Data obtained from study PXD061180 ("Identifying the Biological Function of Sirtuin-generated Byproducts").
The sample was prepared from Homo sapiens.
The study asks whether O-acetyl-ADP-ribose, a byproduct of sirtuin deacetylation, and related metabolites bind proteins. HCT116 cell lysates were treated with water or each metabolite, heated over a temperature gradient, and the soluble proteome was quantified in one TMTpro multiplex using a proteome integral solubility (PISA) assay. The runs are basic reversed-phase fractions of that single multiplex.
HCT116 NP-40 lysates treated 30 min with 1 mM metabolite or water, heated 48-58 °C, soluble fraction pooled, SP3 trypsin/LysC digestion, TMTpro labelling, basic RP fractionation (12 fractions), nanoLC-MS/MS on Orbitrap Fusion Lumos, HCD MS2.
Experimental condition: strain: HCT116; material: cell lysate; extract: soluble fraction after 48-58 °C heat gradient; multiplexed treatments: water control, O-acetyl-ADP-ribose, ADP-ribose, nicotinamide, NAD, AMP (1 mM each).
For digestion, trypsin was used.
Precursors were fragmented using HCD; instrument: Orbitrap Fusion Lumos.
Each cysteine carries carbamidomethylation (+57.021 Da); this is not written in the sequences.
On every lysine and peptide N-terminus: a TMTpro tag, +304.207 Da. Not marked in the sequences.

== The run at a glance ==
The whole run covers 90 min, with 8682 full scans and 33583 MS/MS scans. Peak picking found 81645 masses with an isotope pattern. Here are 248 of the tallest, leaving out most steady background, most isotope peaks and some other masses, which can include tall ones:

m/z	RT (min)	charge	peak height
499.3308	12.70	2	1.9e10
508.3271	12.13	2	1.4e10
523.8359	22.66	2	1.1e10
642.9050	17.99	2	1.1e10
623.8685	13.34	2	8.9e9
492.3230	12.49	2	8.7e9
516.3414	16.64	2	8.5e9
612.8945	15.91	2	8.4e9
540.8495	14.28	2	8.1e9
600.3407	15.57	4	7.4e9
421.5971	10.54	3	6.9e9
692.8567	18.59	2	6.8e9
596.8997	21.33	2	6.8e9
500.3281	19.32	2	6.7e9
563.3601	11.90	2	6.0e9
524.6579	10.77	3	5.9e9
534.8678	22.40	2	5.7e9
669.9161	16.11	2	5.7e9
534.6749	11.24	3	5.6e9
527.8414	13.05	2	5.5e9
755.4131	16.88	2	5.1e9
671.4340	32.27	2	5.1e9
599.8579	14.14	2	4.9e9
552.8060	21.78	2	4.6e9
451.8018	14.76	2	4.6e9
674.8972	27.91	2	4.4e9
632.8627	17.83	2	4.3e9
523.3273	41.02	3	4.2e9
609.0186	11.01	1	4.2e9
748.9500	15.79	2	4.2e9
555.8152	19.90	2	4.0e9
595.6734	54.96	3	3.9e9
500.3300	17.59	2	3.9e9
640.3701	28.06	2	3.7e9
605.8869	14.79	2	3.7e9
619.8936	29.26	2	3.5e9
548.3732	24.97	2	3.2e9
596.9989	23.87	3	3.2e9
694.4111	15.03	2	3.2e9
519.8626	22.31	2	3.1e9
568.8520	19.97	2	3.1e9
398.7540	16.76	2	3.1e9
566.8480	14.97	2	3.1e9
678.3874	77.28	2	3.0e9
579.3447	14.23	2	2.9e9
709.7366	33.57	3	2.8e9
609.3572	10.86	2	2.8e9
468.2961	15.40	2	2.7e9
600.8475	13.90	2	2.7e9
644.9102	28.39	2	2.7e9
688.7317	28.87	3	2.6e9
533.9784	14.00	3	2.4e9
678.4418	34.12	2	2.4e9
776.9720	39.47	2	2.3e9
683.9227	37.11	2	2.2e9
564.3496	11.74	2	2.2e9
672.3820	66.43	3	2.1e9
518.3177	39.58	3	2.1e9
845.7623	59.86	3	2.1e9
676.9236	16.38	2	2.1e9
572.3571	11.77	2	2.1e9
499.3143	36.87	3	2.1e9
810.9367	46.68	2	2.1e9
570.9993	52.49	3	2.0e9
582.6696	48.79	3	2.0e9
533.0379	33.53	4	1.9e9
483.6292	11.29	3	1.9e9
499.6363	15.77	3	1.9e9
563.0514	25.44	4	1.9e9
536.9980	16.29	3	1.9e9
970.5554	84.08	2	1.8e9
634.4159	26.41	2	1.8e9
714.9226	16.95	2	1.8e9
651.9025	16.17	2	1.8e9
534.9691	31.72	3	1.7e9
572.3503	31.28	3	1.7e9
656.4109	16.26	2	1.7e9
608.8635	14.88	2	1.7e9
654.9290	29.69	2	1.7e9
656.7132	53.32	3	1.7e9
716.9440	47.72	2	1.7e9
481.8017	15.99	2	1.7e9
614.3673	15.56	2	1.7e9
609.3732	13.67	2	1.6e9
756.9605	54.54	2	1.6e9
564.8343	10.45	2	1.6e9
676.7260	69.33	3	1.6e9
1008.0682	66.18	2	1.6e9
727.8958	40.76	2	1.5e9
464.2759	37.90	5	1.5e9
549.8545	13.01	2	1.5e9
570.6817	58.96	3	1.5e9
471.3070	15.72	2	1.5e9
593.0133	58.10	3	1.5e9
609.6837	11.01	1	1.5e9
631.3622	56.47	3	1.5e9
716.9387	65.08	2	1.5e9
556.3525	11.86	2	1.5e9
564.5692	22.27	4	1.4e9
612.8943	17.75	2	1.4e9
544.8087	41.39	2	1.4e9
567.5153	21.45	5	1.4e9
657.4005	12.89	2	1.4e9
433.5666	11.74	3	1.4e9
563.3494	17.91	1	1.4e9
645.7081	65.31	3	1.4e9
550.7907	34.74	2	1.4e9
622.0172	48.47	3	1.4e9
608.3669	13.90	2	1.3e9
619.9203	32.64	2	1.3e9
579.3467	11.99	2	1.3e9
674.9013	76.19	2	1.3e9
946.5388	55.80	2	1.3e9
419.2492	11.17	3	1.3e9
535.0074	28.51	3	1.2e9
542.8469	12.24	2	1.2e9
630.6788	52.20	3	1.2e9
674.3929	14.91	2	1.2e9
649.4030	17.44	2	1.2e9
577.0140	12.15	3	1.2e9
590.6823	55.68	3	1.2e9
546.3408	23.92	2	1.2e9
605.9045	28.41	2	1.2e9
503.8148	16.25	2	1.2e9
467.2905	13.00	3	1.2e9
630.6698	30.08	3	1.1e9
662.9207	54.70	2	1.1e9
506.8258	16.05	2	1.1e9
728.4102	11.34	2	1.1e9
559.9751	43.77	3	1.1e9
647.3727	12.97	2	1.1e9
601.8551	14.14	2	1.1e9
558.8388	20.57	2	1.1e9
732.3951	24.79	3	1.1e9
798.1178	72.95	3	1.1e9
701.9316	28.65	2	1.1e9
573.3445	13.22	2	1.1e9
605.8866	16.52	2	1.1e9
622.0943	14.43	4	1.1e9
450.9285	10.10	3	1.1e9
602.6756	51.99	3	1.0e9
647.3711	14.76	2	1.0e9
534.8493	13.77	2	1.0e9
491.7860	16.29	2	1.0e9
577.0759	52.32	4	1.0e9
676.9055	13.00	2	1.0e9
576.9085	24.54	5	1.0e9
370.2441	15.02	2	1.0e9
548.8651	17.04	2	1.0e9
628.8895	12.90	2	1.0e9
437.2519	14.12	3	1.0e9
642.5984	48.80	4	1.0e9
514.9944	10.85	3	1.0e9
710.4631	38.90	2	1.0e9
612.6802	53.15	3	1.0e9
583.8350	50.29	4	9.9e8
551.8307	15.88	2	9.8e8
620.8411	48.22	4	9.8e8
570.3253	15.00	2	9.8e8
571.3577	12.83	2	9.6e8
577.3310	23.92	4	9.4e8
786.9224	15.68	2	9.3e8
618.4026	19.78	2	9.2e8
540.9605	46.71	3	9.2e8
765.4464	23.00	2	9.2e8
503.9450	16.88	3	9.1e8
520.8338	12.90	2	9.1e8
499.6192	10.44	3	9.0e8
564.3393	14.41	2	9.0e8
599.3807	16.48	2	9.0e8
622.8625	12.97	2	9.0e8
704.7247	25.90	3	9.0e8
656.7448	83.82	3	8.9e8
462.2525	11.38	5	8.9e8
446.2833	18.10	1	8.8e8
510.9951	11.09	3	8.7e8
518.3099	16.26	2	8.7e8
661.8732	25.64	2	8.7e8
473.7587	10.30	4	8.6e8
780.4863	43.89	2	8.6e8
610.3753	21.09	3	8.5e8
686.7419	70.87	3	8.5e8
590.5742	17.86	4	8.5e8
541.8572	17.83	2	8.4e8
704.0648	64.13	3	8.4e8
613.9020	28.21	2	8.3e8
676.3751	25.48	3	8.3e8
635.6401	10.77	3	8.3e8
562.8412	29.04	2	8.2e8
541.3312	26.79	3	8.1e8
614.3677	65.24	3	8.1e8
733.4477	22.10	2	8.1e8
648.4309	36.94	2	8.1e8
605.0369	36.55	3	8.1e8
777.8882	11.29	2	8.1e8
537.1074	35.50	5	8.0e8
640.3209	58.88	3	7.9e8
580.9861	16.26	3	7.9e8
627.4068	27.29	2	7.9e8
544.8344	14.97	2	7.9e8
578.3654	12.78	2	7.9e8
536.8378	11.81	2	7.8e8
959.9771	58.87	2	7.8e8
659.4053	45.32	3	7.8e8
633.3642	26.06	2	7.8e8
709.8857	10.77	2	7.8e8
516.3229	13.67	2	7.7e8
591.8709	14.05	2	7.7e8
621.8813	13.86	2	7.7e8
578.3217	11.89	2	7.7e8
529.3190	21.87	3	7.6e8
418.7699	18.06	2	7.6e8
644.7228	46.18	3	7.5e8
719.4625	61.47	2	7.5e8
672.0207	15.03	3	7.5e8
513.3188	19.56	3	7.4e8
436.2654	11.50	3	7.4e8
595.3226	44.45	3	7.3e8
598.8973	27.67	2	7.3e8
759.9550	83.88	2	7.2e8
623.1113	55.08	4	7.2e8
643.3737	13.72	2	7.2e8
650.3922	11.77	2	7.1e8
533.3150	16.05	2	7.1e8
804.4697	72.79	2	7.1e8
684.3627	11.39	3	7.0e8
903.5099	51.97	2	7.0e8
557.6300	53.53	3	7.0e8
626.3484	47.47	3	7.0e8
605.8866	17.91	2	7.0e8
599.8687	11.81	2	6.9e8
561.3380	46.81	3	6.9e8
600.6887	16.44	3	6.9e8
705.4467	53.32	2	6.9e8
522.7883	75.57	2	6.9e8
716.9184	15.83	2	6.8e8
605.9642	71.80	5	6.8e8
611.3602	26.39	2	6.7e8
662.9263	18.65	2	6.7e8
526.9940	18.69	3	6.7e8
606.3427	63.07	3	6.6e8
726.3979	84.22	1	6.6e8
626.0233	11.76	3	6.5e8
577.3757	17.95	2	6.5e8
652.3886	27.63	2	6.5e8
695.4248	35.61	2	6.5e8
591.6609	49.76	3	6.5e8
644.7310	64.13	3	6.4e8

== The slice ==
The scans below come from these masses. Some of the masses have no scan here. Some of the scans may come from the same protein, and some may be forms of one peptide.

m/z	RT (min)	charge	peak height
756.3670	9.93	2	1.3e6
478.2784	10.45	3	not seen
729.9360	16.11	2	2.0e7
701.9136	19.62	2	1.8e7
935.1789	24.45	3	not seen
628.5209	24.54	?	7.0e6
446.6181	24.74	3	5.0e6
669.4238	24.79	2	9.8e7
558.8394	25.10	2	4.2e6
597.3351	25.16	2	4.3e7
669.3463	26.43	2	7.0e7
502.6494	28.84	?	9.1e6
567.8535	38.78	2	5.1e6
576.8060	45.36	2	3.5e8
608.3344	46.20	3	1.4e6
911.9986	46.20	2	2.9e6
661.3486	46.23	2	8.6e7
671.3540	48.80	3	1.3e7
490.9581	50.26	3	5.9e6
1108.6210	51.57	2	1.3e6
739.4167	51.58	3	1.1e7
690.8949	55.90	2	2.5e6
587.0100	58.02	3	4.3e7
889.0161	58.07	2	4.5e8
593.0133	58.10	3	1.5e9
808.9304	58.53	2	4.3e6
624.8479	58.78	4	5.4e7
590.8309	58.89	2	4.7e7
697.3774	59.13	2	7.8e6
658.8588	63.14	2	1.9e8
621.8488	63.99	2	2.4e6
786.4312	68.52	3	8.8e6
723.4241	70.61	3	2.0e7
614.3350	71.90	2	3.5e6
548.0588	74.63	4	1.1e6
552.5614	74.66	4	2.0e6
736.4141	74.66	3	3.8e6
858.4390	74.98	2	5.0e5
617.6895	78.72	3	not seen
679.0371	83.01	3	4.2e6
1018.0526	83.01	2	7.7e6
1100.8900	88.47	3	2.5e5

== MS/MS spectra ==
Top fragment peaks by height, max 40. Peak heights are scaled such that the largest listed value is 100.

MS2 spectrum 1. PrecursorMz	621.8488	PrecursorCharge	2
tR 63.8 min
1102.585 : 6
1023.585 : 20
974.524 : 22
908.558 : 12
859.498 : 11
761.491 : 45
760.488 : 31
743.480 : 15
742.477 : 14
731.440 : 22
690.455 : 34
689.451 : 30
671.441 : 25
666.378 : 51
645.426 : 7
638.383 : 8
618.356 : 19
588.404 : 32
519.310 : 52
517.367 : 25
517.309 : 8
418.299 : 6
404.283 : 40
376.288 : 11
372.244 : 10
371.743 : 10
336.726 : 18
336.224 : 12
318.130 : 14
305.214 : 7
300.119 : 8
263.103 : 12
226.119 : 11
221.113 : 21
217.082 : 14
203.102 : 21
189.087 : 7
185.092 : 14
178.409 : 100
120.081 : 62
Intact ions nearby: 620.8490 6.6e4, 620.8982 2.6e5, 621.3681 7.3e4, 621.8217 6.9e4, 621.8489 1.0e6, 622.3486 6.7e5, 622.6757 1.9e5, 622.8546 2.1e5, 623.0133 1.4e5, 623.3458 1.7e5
Interpretation: VLATAFDTT - secure
Source protein: Heat shock 70 kDa protein 4 (HSPA4, P34932)
Peak annotations:
ion	m/z
imm. F	120.081
y2-H2O	203.102
y2	221.113
intact tag	305.214
y3-H2O	318.130
a1	376.288
b1	404.283
b2	517.367
b3	588.404
b4-H2O	671.441
b4	689.451
b5-H2O	742.477
b5	760.488

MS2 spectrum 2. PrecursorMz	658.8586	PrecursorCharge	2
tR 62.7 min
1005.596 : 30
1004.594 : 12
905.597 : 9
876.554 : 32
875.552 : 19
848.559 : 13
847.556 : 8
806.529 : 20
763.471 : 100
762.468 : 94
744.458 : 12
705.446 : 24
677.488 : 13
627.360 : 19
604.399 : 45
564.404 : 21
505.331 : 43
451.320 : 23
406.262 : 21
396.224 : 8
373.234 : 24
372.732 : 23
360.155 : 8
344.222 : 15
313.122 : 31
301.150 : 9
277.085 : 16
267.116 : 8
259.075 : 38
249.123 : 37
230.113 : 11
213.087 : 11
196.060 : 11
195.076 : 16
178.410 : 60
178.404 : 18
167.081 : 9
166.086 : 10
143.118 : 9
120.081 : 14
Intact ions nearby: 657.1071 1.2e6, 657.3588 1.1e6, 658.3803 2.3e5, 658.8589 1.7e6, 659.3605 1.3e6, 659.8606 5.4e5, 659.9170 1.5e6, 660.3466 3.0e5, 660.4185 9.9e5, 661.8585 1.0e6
Interpretation: TVVTGIEM[+15.9949]F - secure
Source protein: Elongation factor Tu, mitochondrial (TUFM, P49411)
Peak annotations:
ion	m/z
imm. F	120.081
y1	166.086
y2-CH4SO	249.123
y2	313.122
b1	406.262
b2	505.331
b3	604.399
b4	705.446
b5-H2O	744.458
b5	762.468
a6	847.556
b6	875.552
b7	1004.594

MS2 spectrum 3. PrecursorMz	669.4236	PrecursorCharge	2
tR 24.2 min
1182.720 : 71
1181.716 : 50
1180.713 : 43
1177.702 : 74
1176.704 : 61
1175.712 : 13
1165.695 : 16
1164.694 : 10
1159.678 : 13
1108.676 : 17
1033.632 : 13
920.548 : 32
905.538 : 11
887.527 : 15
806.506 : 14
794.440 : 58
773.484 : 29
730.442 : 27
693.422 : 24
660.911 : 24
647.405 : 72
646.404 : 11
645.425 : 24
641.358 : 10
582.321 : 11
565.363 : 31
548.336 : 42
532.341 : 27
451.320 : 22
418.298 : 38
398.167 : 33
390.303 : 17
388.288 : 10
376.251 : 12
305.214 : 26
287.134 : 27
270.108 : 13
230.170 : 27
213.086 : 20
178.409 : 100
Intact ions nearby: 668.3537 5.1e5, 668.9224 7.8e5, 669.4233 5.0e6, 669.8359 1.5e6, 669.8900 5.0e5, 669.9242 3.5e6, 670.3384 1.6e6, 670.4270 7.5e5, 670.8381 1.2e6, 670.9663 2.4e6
Interpretation: LNLQGGK - secure
Source protein: Lipopolysaccharide-responsive and beige-like anchor protein (LRBA, P50851)
Peak annotations:
ion	m/z
intact tag	305.214
a1	390.303
b1	418.298
y1	451.320
b2	532.341
y3-NH3	548.336
y3	565.363
b3	645.425
prec-NH3++	660.911
y4	693.422
b4	773.484
y5	806.506
b6	887.527
y6	920.548

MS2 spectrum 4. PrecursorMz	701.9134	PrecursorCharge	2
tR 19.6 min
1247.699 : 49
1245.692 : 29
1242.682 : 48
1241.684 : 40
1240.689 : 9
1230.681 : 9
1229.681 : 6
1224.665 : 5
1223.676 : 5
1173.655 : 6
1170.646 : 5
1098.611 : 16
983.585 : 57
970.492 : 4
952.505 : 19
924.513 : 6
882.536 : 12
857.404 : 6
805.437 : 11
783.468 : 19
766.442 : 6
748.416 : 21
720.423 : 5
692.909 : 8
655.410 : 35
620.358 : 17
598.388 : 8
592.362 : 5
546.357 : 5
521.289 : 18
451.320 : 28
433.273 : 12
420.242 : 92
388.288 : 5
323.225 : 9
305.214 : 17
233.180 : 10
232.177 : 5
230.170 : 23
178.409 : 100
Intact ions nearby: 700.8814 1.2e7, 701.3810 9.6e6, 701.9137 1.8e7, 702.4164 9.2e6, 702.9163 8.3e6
Interpretation: N[+0.9840]TVQGFK - secure
Source protein: Heat shock 70 kDa protein 4 (HSPA4, P34932)
Peak annotations:
ion	m/z
intact tag	305.214
b1	420.242
y1	451.320
b2	521.289
a3	592.362
y2	598.388
b3	620.358
y3	655.410
prec-H2O++	692.909
a4	720.423
b4	748.416
y4-NH3	766.442
y4	783.468
b5	805.437
y5	882.536
a6	924.513
b6	952.505
y6	983.585

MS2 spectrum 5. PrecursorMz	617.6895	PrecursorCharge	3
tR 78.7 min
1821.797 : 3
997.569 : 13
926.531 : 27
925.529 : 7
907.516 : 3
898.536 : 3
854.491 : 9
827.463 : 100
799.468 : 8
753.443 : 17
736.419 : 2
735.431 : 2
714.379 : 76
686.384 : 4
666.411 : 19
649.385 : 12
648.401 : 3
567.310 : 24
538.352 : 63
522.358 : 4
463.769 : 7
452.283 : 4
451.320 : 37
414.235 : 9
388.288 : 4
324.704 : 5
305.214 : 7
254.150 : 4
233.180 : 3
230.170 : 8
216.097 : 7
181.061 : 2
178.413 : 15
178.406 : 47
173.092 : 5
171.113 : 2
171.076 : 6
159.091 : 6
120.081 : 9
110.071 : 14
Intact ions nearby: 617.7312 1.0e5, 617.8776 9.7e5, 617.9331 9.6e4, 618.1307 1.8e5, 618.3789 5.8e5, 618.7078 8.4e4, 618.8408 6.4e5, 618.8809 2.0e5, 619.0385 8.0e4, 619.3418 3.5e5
Interpretation: FDFLVATSQSK - secure
Source protein: Synergin gamma (SYNRG, Q9UMZ2)
Peak annotations:
ion	m/z
imm. F	120.081
internal VA	171.113
internal AT	173.092
internal SQ	216.097
intact tag	305.214
y3-H2O++	324.704
y1	451.320
b1	452.283
y2	538.352
b2	567.310
y3-H2O	648.401
y3-NH3	649.385
y3	666.411
a3	686.384
b3	714.379
y4-H2O	735.431
y4-NH3	736.419
y4	753.443
a4	799.468
b4	827.463
y5	854.491
a5	898.536
y6-H2O	907.516
y6	925.529
b5	926.531
b6	997.569

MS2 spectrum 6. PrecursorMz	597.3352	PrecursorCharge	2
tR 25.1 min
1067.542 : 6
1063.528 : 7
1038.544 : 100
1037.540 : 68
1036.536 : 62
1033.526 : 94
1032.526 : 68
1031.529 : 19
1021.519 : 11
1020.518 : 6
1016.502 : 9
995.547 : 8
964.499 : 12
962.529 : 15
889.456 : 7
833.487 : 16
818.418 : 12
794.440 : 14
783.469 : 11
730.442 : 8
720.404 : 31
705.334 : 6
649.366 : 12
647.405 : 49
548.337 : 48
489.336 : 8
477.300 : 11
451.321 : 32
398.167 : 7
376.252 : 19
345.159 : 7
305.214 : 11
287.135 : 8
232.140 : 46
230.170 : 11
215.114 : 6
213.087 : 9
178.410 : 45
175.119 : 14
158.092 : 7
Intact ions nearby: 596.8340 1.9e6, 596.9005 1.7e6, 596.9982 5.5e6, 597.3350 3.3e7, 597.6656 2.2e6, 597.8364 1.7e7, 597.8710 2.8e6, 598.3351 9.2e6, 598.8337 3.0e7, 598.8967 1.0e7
Interpretation: ALCALEGR - secure
Source protein: Elongation factor Tu, mitochondrial (TUFM, P49411)
Peak annotations:
ion	m/z
y1-NH3	158.092
y1	175.119
y2-NH3	215.114
y2	232.140
intact tag	305.214
internal LCA	345.159
b1	376.252
b2	489.336
b3	649.366
y6	705.334
b4	720.404
y7	818.418
b5	833.487
b6	962.529

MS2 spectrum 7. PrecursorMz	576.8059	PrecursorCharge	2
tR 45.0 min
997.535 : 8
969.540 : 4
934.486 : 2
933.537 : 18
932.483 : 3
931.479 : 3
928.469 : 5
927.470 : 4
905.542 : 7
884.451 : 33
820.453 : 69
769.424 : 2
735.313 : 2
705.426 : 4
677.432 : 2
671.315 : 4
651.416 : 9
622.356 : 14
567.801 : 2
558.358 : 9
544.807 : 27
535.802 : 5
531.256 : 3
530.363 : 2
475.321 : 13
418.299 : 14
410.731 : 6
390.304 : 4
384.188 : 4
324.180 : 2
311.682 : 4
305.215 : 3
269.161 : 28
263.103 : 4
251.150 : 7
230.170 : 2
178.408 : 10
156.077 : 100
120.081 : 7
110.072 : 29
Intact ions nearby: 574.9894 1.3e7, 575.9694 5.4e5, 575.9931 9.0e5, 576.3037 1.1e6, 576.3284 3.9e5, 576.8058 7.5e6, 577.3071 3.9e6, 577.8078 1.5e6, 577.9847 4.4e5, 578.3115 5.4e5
Interpretation: LGM[+15.9949]FDLH - secure
Source protein: Alpha-1-antiproteinase (SERPINA1, P34955, Bos taurus), a common contaminant
Peak annotations:
ion	m/z
imm. H	110.072
imm. F	120.081
y1	156.077
y2-H2O	251.150
internal FD	263.103
y2	269.161
intact tag	305.215
y3	384.188
a1	390.304
b1	418.299
b2	475.321
y4	531.256
prec-CH4SO++	544.807
b3-CH4SO	558.358
prec-H2O++	567.801
b3	622.356
y6-CH4SO	671.315
b4-CH4SO	705.426
y6	735.313
b4	769.424
b5-CH4SO	820.453
b5	884.451
b6-CH4SO	933.537
a6	969.540
b6	997.535

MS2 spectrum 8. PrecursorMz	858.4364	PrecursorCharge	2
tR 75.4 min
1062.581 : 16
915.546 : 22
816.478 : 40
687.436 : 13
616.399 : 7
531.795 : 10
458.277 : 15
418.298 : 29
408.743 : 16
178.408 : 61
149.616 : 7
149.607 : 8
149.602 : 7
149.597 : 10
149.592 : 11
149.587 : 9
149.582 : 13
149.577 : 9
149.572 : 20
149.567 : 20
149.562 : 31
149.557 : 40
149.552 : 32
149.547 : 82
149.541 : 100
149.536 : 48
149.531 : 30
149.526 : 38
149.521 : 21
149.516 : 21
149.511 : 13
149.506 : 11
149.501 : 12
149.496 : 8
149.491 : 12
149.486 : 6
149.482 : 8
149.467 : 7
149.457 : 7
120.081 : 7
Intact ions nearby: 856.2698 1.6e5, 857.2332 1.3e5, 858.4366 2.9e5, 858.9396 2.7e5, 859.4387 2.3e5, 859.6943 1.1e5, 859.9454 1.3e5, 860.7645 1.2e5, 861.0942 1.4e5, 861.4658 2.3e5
Interpretation: LPTAEVM[+15.9949]FCTLN - secure
Source protein: PDZ domain-containing protein GIPC1 (GIPC1, O14908)
Peak annotations:
ion	m/z
imm. F	120.081
b1	418.298
b3	616.399
b4	687.436
b5	816.478
b6	915.546
b7	1062.581

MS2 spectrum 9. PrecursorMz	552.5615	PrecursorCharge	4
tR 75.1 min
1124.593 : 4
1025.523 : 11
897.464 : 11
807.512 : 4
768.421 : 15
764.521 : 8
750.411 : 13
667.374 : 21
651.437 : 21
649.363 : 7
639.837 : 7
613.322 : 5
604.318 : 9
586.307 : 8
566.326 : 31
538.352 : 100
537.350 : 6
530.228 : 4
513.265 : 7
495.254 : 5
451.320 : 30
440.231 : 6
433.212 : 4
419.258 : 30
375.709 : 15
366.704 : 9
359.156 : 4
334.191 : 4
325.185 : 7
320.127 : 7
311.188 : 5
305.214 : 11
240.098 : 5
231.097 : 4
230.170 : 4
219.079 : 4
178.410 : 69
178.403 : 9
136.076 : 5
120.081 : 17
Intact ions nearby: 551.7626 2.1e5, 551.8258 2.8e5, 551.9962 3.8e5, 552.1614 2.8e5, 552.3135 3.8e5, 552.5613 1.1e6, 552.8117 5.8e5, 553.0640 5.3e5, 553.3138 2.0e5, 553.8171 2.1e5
Interpretation: NFTTEQVTAM[+15.9949]LLSK - secure
Source protein: Heat shock 70 kDa protein 4 (HSPA4, P34932)
Peak annotations:
ion	m/z
imm. F	120.081
internal AM[+15.9949]	219.079
internal TE	231.097
intact tag	305.214
internal TAM[+15.9949]	320.127
internal TEQ	359.156
b1	419.258
internal TAM[+15.9949]L	433.212
y1	451.320
y2	538.352
b2	566.326
b3-H2O	649.363
y3	651.437
b3	667.374
b4-H2O	750.411
y4	764.521
b4	768.421
b5	897.464
b6	1025.523
b7	1124.593

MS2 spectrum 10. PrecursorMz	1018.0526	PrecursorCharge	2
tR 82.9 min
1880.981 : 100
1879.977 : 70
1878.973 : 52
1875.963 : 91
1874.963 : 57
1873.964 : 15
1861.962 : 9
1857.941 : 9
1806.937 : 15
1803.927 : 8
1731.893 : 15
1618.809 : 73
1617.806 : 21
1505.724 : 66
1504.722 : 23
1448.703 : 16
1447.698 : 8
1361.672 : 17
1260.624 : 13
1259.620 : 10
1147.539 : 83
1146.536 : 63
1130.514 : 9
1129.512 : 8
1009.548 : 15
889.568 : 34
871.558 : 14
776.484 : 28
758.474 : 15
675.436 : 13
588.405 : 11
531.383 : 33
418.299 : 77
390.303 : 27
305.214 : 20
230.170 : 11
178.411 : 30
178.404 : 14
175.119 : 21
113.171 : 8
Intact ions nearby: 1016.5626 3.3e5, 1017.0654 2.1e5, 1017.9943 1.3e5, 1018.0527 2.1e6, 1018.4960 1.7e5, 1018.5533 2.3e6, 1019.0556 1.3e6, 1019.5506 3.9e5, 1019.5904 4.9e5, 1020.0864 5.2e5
Interpretation: LLGSTIPLCSAQWER - secure
Source protein: Carnitine O-palmitoyltransferase 1, liver isoform (CPT1A, P50416)
Peak annotations:
ion	m/z
y1	175.119
intact tag	305.214
a1	390.303
b1	418.299
b2	531.383
b3	588.405
b4	675.436
b5-H2O	758.474
b5	776.484
b6-H2O	871.558
b6	889.568
prec-NH3++	1009.548
y9-NH3	1129.512
y9-NH3 M+1	1130.514
y9	1146.536
y9 M+1	1147.539
y10	1259.620
y10 M+1	1260.624
y12	1447.698
y13	1504.722
y14	1617.806

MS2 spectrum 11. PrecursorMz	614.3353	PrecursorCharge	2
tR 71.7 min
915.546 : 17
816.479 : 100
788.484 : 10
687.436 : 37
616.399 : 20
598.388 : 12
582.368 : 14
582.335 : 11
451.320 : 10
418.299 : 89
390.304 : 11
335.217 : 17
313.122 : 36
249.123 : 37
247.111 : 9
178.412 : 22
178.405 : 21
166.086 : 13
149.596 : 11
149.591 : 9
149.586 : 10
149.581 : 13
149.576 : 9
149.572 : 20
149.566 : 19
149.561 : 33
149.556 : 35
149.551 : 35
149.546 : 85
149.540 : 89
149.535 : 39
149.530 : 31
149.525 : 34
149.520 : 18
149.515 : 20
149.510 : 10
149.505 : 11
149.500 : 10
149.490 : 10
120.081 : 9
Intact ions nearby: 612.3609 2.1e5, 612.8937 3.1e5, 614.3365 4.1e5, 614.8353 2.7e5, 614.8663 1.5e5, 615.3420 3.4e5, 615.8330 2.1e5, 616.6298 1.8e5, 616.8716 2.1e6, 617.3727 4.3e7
Relative to scan 8, the neutral mass is about 488.20 Da lighter. The peaks in common include scan 8's b1, b3, b4, b5 and b6.
Interpretation: LPTAEVM[+15.9949]F - secure
Source protein: PDZ domain-containing protein GIPC1 (GIPC1, O14908)
Peak annotations:
ion	m/z
imm. F	120.081
y1	166.086
y2-CH4SO	249.123
y2	313.122
a1	390.304
b1	418.299
prec-CH4SO++	582.335
b3-H2O	598.388
b3	616.399
b4	687.436
a5	788.484
b5	816.479
b6	915.546

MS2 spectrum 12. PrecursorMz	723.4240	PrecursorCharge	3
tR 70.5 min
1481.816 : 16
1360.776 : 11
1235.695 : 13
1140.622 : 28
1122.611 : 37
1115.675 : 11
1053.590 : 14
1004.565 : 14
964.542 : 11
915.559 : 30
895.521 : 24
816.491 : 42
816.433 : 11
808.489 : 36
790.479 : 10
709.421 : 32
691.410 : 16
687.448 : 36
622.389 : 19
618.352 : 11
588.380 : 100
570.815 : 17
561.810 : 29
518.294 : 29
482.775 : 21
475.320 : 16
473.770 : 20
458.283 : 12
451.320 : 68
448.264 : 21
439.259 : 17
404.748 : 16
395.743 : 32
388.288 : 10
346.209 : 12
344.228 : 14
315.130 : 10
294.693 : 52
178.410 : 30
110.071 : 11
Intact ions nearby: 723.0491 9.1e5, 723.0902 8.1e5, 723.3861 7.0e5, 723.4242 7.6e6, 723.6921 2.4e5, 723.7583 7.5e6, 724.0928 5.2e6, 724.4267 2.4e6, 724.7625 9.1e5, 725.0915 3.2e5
Interpretation: GIFSVSSASLVEVHK - secure
Source protein: Heat shock 70 kDa protein 4 (HSPA4, P34932)
Peak annotations:
ion	m/z
imm. H	110.071
y2++	294.693
y3++	344.228
y1	451.320
y5++	458.283
b2	475.320
y2	588.380
b3	622.389
y3	687.448
b4-H2O	691.410
b4	709.421
b5-H2O	790.479
b5	808.489
y4	816.491
b6	895.521
y5	915.559
b7-H2O	964.542
b8	1053.590
y7	1115.675
b9-H2O	1122.611
b9	1140.622
b10-H2O	1235.695
y10	1360.776
b12	1481.816

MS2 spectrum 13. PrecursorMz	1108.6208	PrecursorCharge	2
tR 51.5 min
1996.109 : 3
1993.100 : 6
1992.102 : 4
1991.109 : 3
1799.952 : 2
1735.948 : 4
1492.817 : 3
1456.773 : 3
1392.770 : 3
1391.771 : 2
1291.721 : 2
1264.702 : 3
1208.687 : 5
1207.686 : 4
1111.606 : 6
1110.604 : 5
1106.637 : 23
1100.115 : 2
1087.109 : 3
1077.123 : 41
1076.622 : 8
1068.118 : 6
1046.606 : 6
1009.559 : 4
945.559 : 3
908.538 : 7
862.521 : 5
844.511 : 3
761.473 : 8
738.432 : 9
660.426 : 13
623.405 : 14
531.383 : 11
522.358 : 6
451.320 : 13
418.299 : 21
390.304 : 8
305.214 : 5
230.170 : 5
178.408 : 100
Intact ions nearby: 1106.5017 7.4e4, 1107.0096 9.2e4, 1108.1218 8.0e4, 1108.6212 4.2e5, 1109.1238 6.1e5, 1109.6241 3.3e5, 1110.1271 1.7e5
Interpretation: ILETTM[+15.9949]TPTGIDTAK - secure
Source protein: Synergin gamma (SYNRG, Q9UMZ2)
Peak annotations:
ion	m/z
intact tag	305.214
a1	390.304
b1	418.299
y1	451.320
y2	522.358
b2	531.383
y3	623.405
b3	660.426
y4	738.432
b4	761.473
b5-H2O	844.511
b5	862.521
y6	908.538
b6-CH4SO	945.559
b6	1009.559
b7-CH4SO	1046.606
prec-CH4SO++	1076.622
prec-NH3++	1100.115
y8	1106.637
b7	1110.604
b7 M+1	1111.606
y9	1207.686
y9 M+1	1208.687
y11-CH4SO	1391.771
y11-CH4SO M+1	1392.770
y12-CH4SO	1492.817

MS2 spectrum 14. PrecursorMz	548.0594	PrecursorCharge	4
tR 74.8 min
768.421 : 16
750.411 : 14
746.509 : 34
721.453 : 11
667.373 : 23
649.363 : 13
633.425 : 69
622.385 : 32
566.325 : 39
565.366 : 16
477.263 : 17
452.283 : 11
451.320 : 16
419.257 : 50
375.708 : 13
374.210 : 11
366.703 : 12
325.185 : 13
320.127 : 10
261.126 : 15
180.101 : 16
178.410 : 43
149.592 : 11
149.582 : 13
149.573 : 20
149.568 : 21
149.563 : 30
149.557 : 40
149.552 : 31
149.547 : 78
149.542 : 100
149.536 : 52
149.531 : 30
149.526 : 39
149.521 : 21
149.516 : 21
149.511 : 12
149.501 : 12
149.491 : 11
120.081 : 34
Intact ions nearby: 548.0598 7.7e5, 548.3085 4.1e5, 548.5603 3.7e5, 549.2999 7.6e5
Against scan 9, the neutral mass is about 18.01 Da lighter. Shared peaks include scan 9's b1, b2, b3, b4 and y1. Shifted by that mass: scan 9's y3 to 633.425, y4 to 746.509.
Interpretation: NFTTEQVTAM[+15.9949]LLS[-18.0106]K - probable
Source protein: Heat shock 70 kDa protein 4 (HSPA4, P34932)
Peak annotations:
ion	m/z
imm. F	120.081
internal TAM[+15.9949]	320.127
internal M[+15.9949]LL	374.210
b1	419.257
y1	451.320
b2	566.325
y3	633.425
b3-H2O	649.363
b3	667.373
y4	746.509
b4-H2O	750.411
b4	768.421

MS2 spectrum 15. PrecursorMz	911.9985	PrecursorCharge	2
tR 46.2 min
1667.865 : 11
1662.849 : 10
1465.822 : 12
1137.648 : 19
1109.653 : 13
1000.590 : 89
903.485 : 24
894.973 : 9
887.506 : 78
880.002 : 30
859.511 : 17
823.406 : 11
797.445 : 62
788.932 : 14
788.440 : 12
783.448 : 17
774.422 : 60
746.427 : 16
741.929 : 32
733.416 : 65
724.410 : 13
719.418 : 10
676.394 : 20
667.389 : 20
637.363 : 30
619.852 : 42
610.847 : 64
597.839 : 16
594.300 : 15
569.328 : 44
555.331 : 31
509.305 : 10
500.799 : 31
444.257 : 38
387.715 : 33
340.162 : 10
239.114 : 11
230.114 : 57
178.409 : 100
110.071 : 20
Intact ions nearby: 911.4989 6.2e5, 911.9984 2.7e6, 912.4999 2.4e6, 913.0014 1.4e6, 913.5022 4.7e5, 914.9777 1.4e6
Interpretation: GFQHLLHTLNQPN - secure
Source protein: Alpha-1-antiproteinase (SERPINA1, P34955, Bos taurus), a common contaminant
Peak annotations:
ion	m/z
imm. H	110.071
y2	230.114
internal HT	239.114
y3-H2O	340.162
b6++	500.799
b2	509.305
b7++	569.328
b8-H2O++	610.847
b8++	619.852
b3	637.363
b9-H2O++	667.389
b9++	676.394
b10-H2O++	724.410
b10++	733.416
a4	746.427
b4	774.422
b11-H2O++	788.440
b11-NH3++	788.932
b11++	797.445
y7	823.406
a5	859.511
b5	887.506
prec-NH3++	903.485
b6	1000.590
a7	1109.653
b7	1137.648
b10	1465.822

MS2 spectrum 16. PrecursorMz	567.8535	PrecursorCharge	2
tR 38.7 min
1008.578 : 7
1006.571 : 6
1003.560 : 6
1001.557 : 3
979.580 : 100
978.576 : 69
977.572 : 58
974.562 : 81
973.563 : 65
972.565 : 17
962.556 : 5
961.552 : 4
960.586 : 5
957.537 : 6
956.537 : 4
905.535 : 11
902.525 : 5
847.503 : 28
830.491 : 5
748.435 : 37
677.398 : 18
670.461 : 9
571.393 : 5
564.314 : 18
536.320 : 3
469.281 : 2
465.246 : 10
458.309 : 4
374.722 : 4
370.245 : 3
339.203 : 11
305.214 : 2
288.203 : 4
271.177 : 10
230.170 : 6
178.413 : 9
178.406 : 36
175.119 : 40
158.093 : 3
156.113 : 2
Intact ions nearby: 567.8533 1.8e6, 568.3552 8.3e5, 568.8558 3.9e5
Interpretation: CVIAVIR - secure
Source protein: Inositol hexakisphosphate and diphosphoinositol-pentakisphosphate kinase 2 (PPIP5K2, O43314)
Peak annotations:
ion	m/z
y1-NH3	158.093
y1	175.119
y2-NH3	271.177
y2	288.203
intact tag	305.214
y3-NH3	370.245
y4	458.309
b1	465.246
a2	536.320
b2	564.314
y5	571.393
y6	670.461
b3	677.398
b4	748.435
b5	847.503
b6	960.586

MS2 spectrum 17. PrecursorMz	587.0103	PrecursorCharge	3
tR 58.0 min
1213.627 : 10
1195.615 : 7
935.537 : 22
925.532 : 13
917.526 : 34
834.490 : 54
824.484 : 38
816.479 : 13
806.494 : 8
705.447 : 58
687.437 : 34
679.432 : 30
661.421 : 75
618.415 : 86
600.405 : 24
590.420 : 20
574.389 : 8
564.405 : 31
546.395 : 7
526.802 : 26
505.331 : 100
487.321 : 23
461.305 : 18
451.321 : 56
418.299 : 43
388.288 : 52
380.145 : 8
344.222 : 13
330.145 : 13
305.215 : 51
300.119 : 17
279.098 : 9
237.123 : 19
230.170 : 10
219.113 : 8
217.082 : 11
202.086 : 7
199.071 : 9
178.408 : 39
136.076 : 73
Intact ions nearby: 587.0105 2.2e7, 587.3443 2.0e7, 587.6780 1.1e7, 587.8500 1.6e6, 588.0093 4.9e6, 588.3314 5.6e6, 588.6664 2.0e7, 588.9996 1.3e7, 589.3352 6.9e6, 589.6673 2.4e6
Interpretation: LSISETYD[-18.0106]LK - probable
Source protein: Alpha-1-antiproteinase (SERPINA1, P34955, Bos taurus), a common contaminant
Peak annotations:
ion	m/z
imm. Y	136.076
internal SE-H2O	199.071
internal SE	217.082
intact tag	305.215
b1	418.299
y1	451.321
b2-H2O	487.321
b2	505.331
y2-H2O	546.395
y2	564.405
a3	590.420
b3-H2O	600.405
b3	618.415
y3	661.421
b4-H2O	687.437
b4	705.447
a5	806.494
b5-H2O	816.479
y4	824.484
b5	834.490
b6-H2O	917.526
y5	925.532
b6	935.537
b8	1195.615

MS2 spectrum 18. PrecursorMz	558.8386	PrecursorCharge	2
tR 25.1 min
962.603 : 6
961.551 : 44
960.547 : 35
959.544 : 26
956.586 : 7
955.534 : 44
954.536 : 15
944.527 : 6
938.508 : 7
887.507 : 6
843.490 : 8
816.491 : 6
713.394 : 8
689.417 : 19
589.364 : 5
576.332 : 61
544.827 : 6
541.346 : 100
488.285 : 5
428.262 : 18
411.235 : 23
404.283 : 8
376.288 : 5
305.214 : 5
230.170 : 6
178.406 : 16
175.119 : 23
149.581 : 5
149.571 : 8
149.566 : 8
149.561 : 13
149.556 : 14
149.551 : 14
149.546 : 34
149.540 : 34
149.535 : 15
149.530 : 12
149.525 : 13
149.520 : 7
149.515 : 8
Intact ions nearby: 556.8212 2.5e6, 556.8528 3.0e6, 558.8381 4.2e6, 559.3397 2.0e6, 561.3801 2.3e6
Interpretation: VGDIPGVR - secure
Source protein: Small ribosomal subunit protein uS12 (RPS23, P62266)
Peak annotations:
ion	m/z
y1	175.119
intact tag	305.214
a1	376.288
b1	404.283
y4-NH3	411.235
y4	428.262
y5	541.346
b3	576.332
b4	689.417
y7	713.394
b6	843.490

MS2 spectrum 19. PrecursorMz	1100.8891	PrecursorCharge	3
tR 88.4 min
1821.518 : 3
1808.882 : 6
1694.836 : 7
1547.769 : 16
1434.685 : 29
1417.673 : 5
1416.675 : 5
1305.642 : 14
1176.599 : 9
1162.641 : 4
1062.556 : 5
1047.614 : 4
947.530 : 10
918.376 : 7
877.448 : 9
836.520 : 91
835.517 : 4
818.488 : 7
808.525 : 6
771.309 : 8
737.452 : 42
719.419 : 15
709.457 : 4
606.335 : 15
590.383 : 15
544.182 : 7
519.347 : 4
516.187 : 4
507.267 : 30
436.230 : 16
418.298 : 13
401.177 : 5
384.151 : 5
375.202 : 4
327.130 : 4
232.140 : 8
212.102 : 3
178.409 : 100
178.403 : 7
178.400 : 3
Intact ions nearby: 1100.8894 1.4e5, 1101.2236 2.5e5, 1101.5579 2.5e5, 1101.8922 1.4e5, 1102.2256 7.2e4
Interpretation: ITAFVPNDGCLNFIEENDEVLVAGFGR - secure
Source protein: Small ribosomal subunit protein uS12 (RPS23, P62266)
Peak annotations:
ion	m/z
internal PN	212.102
y2	232.140
internal PND	327.130
internal LNF	375.202
internal PNDG	384.151
b1	418.298
y4	436.230
y5	507.267
b2	519.347
internal PNDGC	544.182
b3	590.383
y6	606.335
a4	709.457
y7	719.419
b4	737.452
a5	808.525
y8	818.488
b5	836.520
y9	947.530
b7	1047.614
y10	1062.556
b8	1162.641
y11	1176.599
y12	1305.642
y13-H2O	1416.675
y13-H2O M+1	1417.673
y13	1434.685
y14	1547.769
y15	1694.836
y16	1808.882

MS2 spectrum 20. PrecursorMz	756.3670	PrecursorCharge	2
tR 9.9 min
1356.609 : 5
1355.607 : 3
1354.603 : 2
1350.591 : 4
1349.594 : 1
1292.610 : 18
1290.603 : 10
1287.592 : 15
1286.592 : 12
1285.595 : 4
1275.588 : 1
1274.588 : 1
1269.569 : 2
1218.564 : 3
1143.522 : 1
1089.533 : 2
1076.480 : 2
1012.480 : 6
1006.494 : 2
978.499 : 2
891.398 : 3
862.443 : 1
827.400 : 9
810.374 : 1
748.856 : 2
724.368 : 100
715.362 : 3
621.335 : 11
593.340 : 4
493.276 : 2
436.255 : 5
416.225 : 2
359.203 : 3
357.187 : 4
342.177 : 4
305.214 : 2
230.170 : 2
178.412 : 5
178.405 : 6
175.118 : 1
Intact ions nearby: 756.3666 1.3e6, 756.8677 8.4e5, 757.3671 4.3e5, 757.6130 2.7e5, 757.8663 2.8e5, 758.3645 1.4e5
Interpretation: MGQPGSGSM[+15.9949]PSR - probable
Source protein: Ataxin-2 (ATXN2, Q99700)
Peak annotations:
ion	m/z
y1	175.118
intact tag	305.214
y3-NH3	342.177
y3	359.203
b1	436.255
b2	493.276
a3	593.340
b3	621.335
prec-CH4SO++	724.368
y9-CH4SO	827.400
b6	862.443
y9	891.398
a8	978.499
b8	1006.494
y11-CH4SO	1012.480
y11	1076.480
b9-CH4SO	1089.533

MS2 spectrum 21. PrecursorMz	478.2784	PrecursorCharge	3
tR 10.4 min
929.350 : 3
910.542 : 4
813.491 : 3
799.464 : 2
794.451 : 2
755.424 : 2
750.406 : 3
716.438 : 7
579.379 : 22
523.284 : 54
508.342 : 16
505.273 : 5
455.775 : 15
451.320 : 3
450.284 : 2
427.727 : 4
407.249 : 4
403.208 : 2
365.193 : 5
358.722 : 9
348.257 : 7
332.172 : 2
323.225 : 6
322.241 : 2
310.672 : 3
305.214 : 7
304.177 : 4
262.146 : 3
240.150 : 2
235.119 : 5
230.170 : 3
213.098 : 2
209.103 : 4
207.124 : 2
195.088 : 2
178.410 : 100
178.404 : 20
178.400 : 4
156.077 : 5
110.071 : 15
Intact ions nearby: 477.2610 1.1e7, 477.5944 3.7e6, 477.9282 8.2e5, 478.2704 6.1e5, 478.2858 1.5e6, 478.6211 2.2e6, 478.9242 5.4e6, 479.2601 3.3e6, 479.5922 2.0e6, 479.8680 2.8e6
Interpretation: W[+31.9898]PPHAGK - probable
Source protein: Lipopolysaccharide-responsive and beige-like anchor protein (LRBA, P50851)
Peak annotations:
ion	m/z
imm. H	110.071
internal PH-CO	207.124
internal HA	209.103
internal PH	235.119
intact tag	305.214
internal PPH	332.172
y4++	358.722
internal PPHA	403.208
y5++	407.249
b4++	427.727
y1	451.320
y6++	455.775
y2	508.342
b1	523.284
y3	579.379
y4	716.438
y5	813.491
y6	910.542

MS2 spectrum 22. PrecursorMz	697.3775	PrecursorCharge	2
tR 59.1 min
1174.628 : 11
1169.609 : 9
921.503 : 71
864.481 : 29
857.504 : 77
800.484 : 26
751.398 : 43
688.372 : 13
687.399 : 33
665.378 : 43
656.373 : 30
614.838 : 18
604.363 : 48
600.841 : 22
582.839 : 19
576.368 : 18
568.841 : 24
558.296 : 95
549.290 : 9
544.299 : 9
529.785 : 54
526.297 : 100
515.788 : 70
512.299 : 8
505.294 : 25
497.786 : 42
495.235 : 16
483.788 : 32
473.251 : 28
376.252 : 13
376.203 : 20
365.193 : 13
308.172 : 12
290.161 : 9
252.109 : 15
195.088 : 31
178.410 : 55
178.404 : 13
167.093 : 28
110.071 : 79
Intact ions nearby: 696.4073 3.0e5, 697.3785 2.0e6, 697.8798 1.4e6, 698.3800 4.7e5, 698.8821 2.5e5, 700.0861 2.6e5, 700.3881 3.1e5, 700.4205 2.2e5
Interpretation: AEVM[+15.9949]LGHGLF - secure
Source protein: Lipopolysaccharide-responsive and beige-like anchor protein (LRBA, P50851)
Peak annotations:
ion	m/z
imm. H	110.071
internal GH-CO	167.093
internal GH	195.088
internal GHG	252.109
internal LGH	308.172
internal LGHG	365.193
b1	376.252
y4	473.251
b2	505.294
b7++	529.785
b8-H2O++	549.290
b8++	558.296
a3	576.368
b3	604.363
b9++	614.838
prec-CH4SO++	665.378
b4-CH4SO	687.399
prec-H2O++	688.372
b4	751.398
b5-CH4SO	800.484
b6-CH4SO	857.504
b5	864.481
b6	921.503

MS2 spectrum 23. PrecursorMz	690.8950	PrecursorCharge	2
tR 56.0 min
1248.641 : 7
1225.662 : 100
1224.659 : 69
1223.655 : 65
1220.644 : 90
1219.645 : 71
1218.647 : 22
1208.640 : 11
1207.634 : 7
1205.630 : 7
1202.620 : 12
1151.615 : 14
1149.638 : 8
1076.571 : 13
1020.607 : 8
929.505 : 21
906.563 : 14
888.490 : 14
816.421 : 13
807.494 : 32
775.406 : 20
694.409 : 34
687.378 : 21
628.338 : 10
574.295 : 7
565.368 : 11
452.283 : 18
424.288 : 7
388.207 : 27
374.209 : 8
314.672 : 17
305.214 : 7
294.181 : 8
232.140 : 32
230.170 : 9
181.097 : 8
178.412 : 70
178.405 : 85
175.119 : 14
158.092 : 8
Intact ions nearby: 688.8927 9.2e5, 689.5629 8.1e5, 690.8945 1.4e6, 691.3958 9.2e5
Interpretation: FIELVNEGR - secure
Source protein: Lipopolysaccharide-responsive and beige-like anchor protein (LRBA, P50851)
Peak annotations:
ion	m/z
y1-NH3	158.092
y1	175.119
y2	232.140
intact tag	305.214
a1	424.288
b1	452.283
b2	565.368
y5	574.295
y6	687.378
b3	694.409
b4	807.494
y7	816.421
b5	906.563
y8	929.505
b6	1020.607
b7	1149.638

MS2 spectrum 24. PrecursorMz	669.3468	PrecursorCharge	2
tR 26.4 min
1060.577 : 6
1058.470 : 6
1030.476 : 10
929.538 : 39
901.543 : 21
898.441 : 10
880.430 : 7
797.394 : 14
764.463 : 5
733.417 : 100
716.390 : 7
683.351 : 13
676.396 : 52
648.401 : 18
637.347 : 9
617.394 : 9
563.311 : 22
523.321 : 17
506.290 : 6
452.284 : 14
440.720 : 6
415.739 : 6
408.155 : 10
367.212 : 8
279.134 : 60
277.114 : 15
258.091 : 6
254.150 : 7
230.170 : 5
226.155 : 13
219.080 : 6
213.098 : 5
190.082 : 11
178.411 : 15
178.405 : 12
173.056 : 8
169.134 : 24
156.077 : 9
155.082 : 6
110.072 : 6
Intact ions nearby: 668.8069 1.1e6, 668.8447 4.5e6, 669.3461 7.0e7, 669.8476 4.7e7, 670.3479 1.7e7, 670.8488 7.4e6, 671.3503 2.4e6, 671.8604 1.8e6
Interpretation: NVVFVDM[+15.9949]GH - uncertain
Source protein: Heat shock 70 kDa protein 4 (HSPA4, P34932), if the peptide is right
Peak annotations:
ion	m/z
imm. H	110.072
y1	156.077
y2	213.098
b3	617.394
prec-CH4SO++	637.347
b4	764.463

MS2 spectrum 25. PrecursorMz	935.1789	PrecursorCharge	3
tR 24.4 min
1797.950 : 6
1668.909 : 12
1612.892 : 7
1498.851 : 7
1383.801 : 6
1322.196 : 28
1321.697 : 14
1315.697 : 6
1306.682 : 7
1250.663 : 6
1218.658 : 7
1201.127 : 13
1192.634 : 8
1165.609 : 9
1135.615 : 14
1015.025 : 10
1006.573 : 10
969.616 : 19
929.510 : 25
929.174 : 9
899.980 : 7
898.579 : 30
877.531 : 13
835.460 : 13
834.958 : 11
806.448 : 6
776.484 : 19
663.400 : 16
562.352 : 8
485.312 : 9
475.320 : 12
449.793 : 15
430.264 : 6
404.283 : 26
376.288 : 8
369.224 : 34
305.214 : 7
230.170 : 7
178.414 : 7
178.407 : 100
Interpretation: VASTLTEEGGGGGGGGGSVAPKPPR - secure
Source protein: Zinc finger protein 384 (ZNF384, Q8TF68)
Peak annotations:
ion	m/z
intact tag	305.214
y3	369.224
a1	376.288
b1	404.283
y5++	449.793
b2	475.320
y6++	485.312
b3	562.352
b4	663.400
b5	776.484
y16++	806.448
y17++	834.958
y17++ M+1	835.460
b6	877.531
y5	898.579
prec-H2O+++	929.174
prec-NH3+++	929.510
y6	969.616
b7	1006.573
b8	1135.615
b9	1192.634
b11	1306.682
y12	1383.801
y17	1668.909
y18	1797.950

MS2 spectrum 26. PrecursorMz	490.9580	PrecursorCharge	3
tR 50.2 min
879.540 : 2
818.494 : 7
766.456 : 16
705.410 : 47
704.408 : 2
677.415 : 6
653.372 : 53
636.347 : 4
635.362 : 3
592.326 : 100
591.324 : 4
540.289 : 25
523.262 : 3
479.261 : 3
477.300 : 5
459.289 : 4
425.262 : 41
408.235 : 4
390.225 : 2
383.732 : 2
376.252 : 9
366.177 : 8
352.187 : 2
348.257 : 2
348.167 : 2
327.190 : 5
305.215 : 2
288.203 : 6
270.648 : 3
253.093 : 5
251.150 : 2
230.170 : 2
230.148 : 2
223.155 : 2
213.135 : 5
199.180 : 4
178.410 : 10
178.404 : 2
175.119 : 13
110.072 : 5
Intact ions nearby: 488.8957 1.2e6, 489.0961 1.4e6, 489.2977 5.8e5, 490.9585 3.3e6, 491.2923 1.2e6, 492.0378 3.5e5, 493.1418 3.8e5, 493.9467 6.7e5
Interpretation: ATDLILDHIR - secure
Source protein: Peptidyl-tRNA hydrolase (PTRH1, Q86Y79)
Peak annotations:
ion	m/z
imm. H	110.072
y1	175.119
y3++	213.135
internal HI-CO	223.155
internal HI	251.150
internal DH	253.093
y4++	270.648
y2	288.203
intact tag	305.215
y5++	327.190
a1	348.257
internal LDH	366.177
b1	376.252
y6++	383.732
y3-NH3	408.235
y3	425.262
b2-H2O	459.289
b2	477.300
internal ILDH	479.261
y4-NH3	523.262
y4	540.289
b3	592.326
y5-H2O	635.362
y5-NH3	636.347
y5	653.372
a4	677.415
b4	705.410
y6	766.456
b5	818.494
y7	879.540

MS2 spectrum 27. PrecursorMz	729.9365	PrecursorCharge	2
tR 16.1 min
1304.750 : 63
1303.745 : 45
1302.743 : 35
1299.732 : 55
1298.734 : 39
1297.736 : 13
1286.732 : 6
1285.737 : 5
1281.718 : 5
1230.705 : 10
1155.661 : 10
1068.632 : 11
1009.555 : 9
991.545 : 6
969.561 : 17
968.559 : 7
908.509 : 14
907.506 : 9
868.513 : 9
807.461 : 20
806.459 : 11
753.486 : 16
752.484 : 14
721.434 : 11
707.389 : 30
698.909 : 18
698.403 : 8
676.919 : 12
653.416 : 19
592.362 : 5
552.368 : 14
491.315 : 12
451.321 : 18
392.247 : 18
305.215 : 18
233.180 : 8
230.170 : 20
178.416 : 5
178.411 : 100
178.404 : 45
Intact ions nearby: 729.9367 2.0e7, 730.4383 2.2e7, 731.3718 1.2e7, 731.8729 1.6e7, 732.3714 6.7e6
Interpretation: SVTDVTTK - secure
Source protein: DnaJ homolog subfamily C member 1 (DNAJC1, Q96KC8)
Peak annotations:
ion	m/z
intact tag	305.215
b1	392.247
y1	451.321
b2	491.315
y2	552.368
b3	592.362
y3	653.416
b4	707.389
y4	752.484
b5	806.459
b6	907.506
y6	968.559

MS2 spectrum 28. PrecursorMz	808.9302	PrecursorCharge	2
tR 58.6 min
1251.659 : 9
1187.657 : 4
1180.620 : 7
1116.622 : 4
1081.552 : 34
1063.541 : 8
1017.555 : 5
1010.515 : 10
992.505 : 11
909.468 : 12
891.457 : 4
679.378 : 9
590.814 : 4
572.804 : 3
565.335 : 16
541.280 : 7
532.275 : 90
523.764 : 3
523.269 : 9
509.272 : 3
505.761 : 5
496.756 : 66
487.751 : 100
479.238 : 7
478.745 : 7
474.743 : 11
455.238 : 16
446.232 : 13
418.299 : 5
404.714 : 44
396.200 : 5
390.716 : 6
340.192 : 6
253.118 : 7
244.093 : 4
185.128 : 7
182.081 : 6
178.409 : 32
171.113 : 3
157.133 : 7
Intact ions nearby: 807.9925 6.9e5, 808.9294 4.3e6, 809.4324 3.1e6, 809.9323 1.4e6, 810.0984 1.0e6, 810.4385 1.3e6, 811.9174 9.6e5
Interpretation: LM[+15.9949]NETTAVALAY - secure
Source protein: Heat shock 70 kDa protein 4 (HSPA4, P34932) (or a close relative)
Peak annotations:
ion	m/z
y1	182.081
y2	253.118
b1	418.299
b2	565.335
b3	679.378
b5-H2O	891.457
b5	909.468
b6-H2O	992.505
b6	1010.515
b7-CH4SO	1017.555
b7-H2O	1063.541
b7	1081.552
b8-CH4SO	1116.622
b8	1180.620
b9-CH4SO	1187.657
b9	1251.659

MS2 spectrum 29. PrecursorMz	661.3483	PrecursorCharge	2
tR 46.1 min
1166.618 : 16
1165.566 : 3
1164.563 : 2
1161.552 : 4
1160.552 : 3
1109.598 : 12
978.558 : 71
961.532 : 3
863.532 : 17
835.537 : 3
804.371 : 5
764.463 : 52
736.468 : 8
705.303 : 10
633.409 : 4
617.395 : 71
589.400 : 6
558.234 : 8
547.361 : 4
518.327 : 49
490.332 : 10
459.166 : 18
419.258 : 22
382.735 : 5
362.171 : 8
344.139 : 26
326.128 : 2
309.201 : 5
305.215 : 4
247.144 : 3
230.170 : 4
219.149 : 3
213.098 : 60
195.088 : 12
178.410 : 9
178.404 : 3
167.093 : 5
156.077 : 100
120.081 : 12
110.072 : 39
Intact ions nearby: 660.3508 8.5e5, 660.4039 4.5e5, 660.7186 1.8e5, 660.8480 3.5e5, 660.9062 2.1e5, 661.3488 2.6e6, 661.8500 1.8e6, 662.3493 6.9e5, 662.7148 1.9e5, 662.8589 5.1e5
Interpretation: NVVFVDMGH - secure
Source protein: Heat shock 70 kDa protein 4 (HSPA4, P34932)
Peak annotations:
ion	m/z
imm. H	110.072
imm. F	120.081
y1	156.077
y2-H2O	195.088
y2	213.098
internal VF-CO	219.149
internal VF	247.144
intact tag	305.215
y3-H2O	326.128
y3	344.139
internal FVD	362.171
b1	419.258
y4	459.166
a2	490.332
b2	518.327
y5	558.234
a3	589.400
b3	617.395
y6	705.303
a4	736.468
b4	764.463
y7	804.371
a5	835.537
b5	863.532
b6-NH3	961.532
b6	978.558
b7	1109.598
b8	1166.618

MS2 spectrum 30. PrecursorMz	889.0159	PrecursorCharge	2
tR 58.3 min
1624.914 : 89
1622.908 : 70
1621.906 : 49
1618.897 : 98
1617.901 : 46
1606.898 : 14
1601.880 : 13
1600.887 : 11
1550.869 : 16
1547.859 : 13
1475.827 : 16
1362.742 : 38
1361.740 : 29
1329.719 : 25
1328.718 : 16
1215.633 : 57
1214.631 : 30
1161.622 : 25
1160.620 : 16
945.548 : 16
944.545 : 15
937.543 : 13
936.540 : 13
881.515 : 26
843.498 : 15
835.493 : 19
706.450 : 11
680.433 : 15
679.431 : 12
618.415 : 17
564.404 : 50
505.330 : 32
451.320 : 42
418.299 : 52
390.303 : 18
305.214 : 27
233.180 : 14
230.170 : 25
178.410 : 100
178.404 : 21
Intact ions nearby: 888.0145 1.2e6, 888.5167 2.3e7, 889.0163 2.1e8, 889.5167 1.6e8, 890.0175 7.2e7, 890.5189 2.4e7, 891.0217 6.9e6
Compared with scan 17, the neutral mass is about 18.01 Da heavier. Recurring here: scan 17's b1, b2, b3, y1 and y2. Moved by the same mass: that scan's y3 to 679.431.
Interpretation: LSISETYDLK - secure
Source protein: Alpha-1-antiproteinase (SERPINA1, P34955, Bos taurus), a common contaminant
Peak annotations:
ion	m/z
intact tag	305.214
a1	390.303
b1	418.299
y1	451.320
b2	505.330
y2	564.404
b3	618.415
y3	679.431

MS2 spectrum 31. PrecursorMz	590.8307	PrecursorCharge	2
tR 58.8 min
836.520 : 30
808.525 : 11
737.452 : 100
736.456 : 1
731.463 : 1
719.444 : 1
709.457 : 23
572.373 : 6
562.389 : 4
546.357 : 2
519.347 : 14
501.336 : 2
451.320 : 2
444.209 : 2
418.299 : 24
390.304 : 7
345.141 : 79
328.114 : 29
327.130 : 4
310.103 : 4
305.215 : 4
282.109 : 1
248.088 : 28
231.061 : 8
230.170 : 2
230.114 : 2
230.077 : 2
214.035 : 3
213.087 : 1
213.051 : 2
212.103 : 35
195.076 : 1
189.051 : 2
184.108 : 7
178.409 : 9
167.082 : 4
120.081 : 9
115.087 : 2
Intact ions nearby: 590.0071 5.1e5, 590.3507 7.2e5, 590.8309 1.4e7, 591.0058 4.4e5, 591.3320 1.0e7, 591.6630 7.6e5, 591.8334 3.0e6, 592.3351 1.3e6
Compared with scan 19, this peptide measures about 2120.00 Da lighter. Recurring here: scan 19's b1, b2, b4 and b5.
Interpretation: ITAFVPND - secure
Source protein: Small ribosomal subunit protein uS12 (RPS23, P62266)
Peak annotations:
ion	m/z
imm. F	120.081
internal PN-CO	184.108
internal PN	212.103
y2-H2O	230.077
y2-NH3	231.061
y2	248.088
intact tag	305.215
y3-H2O	327.130
y3-NH3	328.114
y3	345.141
a1	390.304
b1	418.299
y4	444.209
b2-H2O	501.336
b2	519.347
a3	562.389
b3-H2O	572.373
a4	709.457
b4-H2O	719.444
b4	737.452
a5	808.525
b5	836.520

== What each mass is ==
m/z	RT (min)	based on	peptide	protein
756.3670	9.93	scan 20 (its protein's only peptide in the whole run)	MGQPGSGSM[+15.9949]PSR	ATXN2 (rests on one peptide)
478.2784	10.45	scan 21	W[+31.9898]PPHAGK	LRBA
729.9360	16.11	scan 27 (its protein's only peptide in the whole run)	SVTDVTTK	DNAJC1 (rests on one peptide)
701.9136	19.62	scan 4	N[+0.9840]TVQGFK	HSPA4
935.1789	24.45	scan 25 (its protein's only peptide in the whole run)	VASTLTEEGGGGGGGGGSVAPKPPR	ZNF384 (rests on one peptide)
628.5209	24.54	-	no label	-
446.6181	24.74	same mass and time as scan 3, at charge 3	LNLQGGK	LRBA
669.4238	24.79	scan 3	LNLQGGK	LRBA
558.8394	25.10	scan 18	VGDIPGVR	RPS23
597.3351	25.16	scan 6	ALCALEGR	TUFM
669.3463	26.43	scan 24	NVVFVDM[+15.9949]GH (uncertain)	HSPA4, if the peptide is right
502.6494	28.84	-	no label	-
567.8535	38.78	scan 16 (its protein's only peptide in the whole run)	CVIAVIR	PPIP5K2 (rests on one peptide)
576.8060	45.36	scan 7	LGM[+15.9949]FDLH	SERPINA1 of Bos taurus, a contaminant
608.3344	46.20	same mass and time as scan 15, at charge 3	GFQHLLHTLNQPN	SERPINA1 of Bos taurus, a contaminant
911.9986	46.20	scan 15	GFQHLLHTLNQPN	SERPINA1 of Bos taurus, a contaminant
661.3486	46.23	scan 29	NVVFVDMGH	HSPA4
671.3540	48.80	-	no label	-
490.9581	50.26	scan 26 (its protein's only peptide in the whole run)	ATDLILDHIR	PTRH1 (rests on one peptide)
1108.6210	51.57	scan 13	ILETTM[+15.9949]TPTGIDTAK	SYNRG
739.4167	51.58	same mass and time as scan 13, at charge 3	ILETTM[+15.9949]TPTGIDTAK	SYNRG
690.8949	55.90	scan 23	FIELVNEGR	LRBA
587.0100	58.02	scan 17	LSISETYD[-18.0106]LK	SERPINA1 of Bos taurus, a contaminant
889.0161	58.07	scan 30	LSISETYDLK	SERPINA1 of Bos taurus, a contaminant
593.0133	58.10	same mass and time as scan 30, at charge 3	LSISETYDLK	SERPINA1 of Bos taurus, a contaminant
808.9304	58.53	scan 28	LM[+15.9949]NETTAVALAY	HSPA4 (or a close relative)
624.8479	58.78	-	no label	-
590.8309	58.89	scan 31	ITAFVPND	RPS23
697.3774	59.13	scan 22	AEVM[+15.9949]LGHGLF	LRBA
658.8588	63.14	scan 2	TVVTGIEM[+15.9949]F	TUFM
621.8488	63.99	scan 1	VLATAFDTT	HSPA4
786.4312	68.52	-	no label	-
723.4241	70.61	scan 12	GIFSVSSASLVEVHK	HSPA4
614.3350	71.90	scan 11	LPTAEVM[+15.9949]F	GIPC1
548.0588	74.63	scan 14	NFTTEQVTAM[+15.9949]LLS[-18.0106]K	HSPA4
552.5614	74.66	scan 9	NFTTEQVTAM[+15.9949]LLSK	HSPA4
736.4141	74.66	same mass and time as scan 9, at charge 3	NFTTEQVTAM[+15.9949]LLSK	HSPA4
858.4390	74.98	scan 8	LPTAEVM[+15.9949]FCTLN	GIPC1
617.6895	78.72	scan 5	FDFLVATSQSK	SYNRG
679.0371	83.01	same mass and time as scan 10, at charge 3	LLGSTIPLCSAQWER	CPT1A
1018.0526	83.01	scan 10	LLGSTIPLCSAQWER	CPT1A
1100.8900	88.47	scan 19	ITAFVPNDGCLNFIEENDEVLVAGFGR	RPS23

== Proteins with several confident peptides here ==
- Scans 1, 4, 9, 12, 14, 28 and 29: 6 peptides of Heat shock 70 kDa protein 4 (HSPA4, P34932). These scans cover residues 62-68, 111-124, 170-181, 197-205, 222-230 and 488-502 of its 840 residues. 1 of the peptides could also come from a close relative. Scan 24 may belong here too.
- Scans 2 and 6: 2 peptides of Elongation factor Tu, mitochondrial (TUFM, P49411). These scans cover residues 223-230 and 304-312 of its 455 residues.
- Scans 3, 21, 22 and 23: 4 peptides of Lipopolysaccharide-responsive and beige-like anchor protein (LRBA, P50851). These scans cover residues 183-189, 756-765, 1874-1882 and 2326-2332 of its 2863 residues.
- Scans 5 and 13: 2 peptides of Synergin gamma (SYNRG, Q9UMZ2). These scans cover residues 306-320 and 1037-1047 of its 1314 residues.
- Scans 7, 15, 17 and 30: 3 peptides of Alpha-1-antiproteinase (SERPINA1, P34955, Bos taurus), a common contaminant. These scans cover residues 117-129, 246-252 and 313-322 of its 416 residues.
- Scans 8 and 11: 2 peptides of PDZ domain-containing protein GIPC1 (GIPC1, O14908). These scans cover residues 92-103 of its 333 residues.
- Scans 18, 19 and 31: 3 peptides of Small ribosomal subunit protein uS12 (RPS23, P62266). These scans cover residues 81-107 and 112-119 of its 143 residues.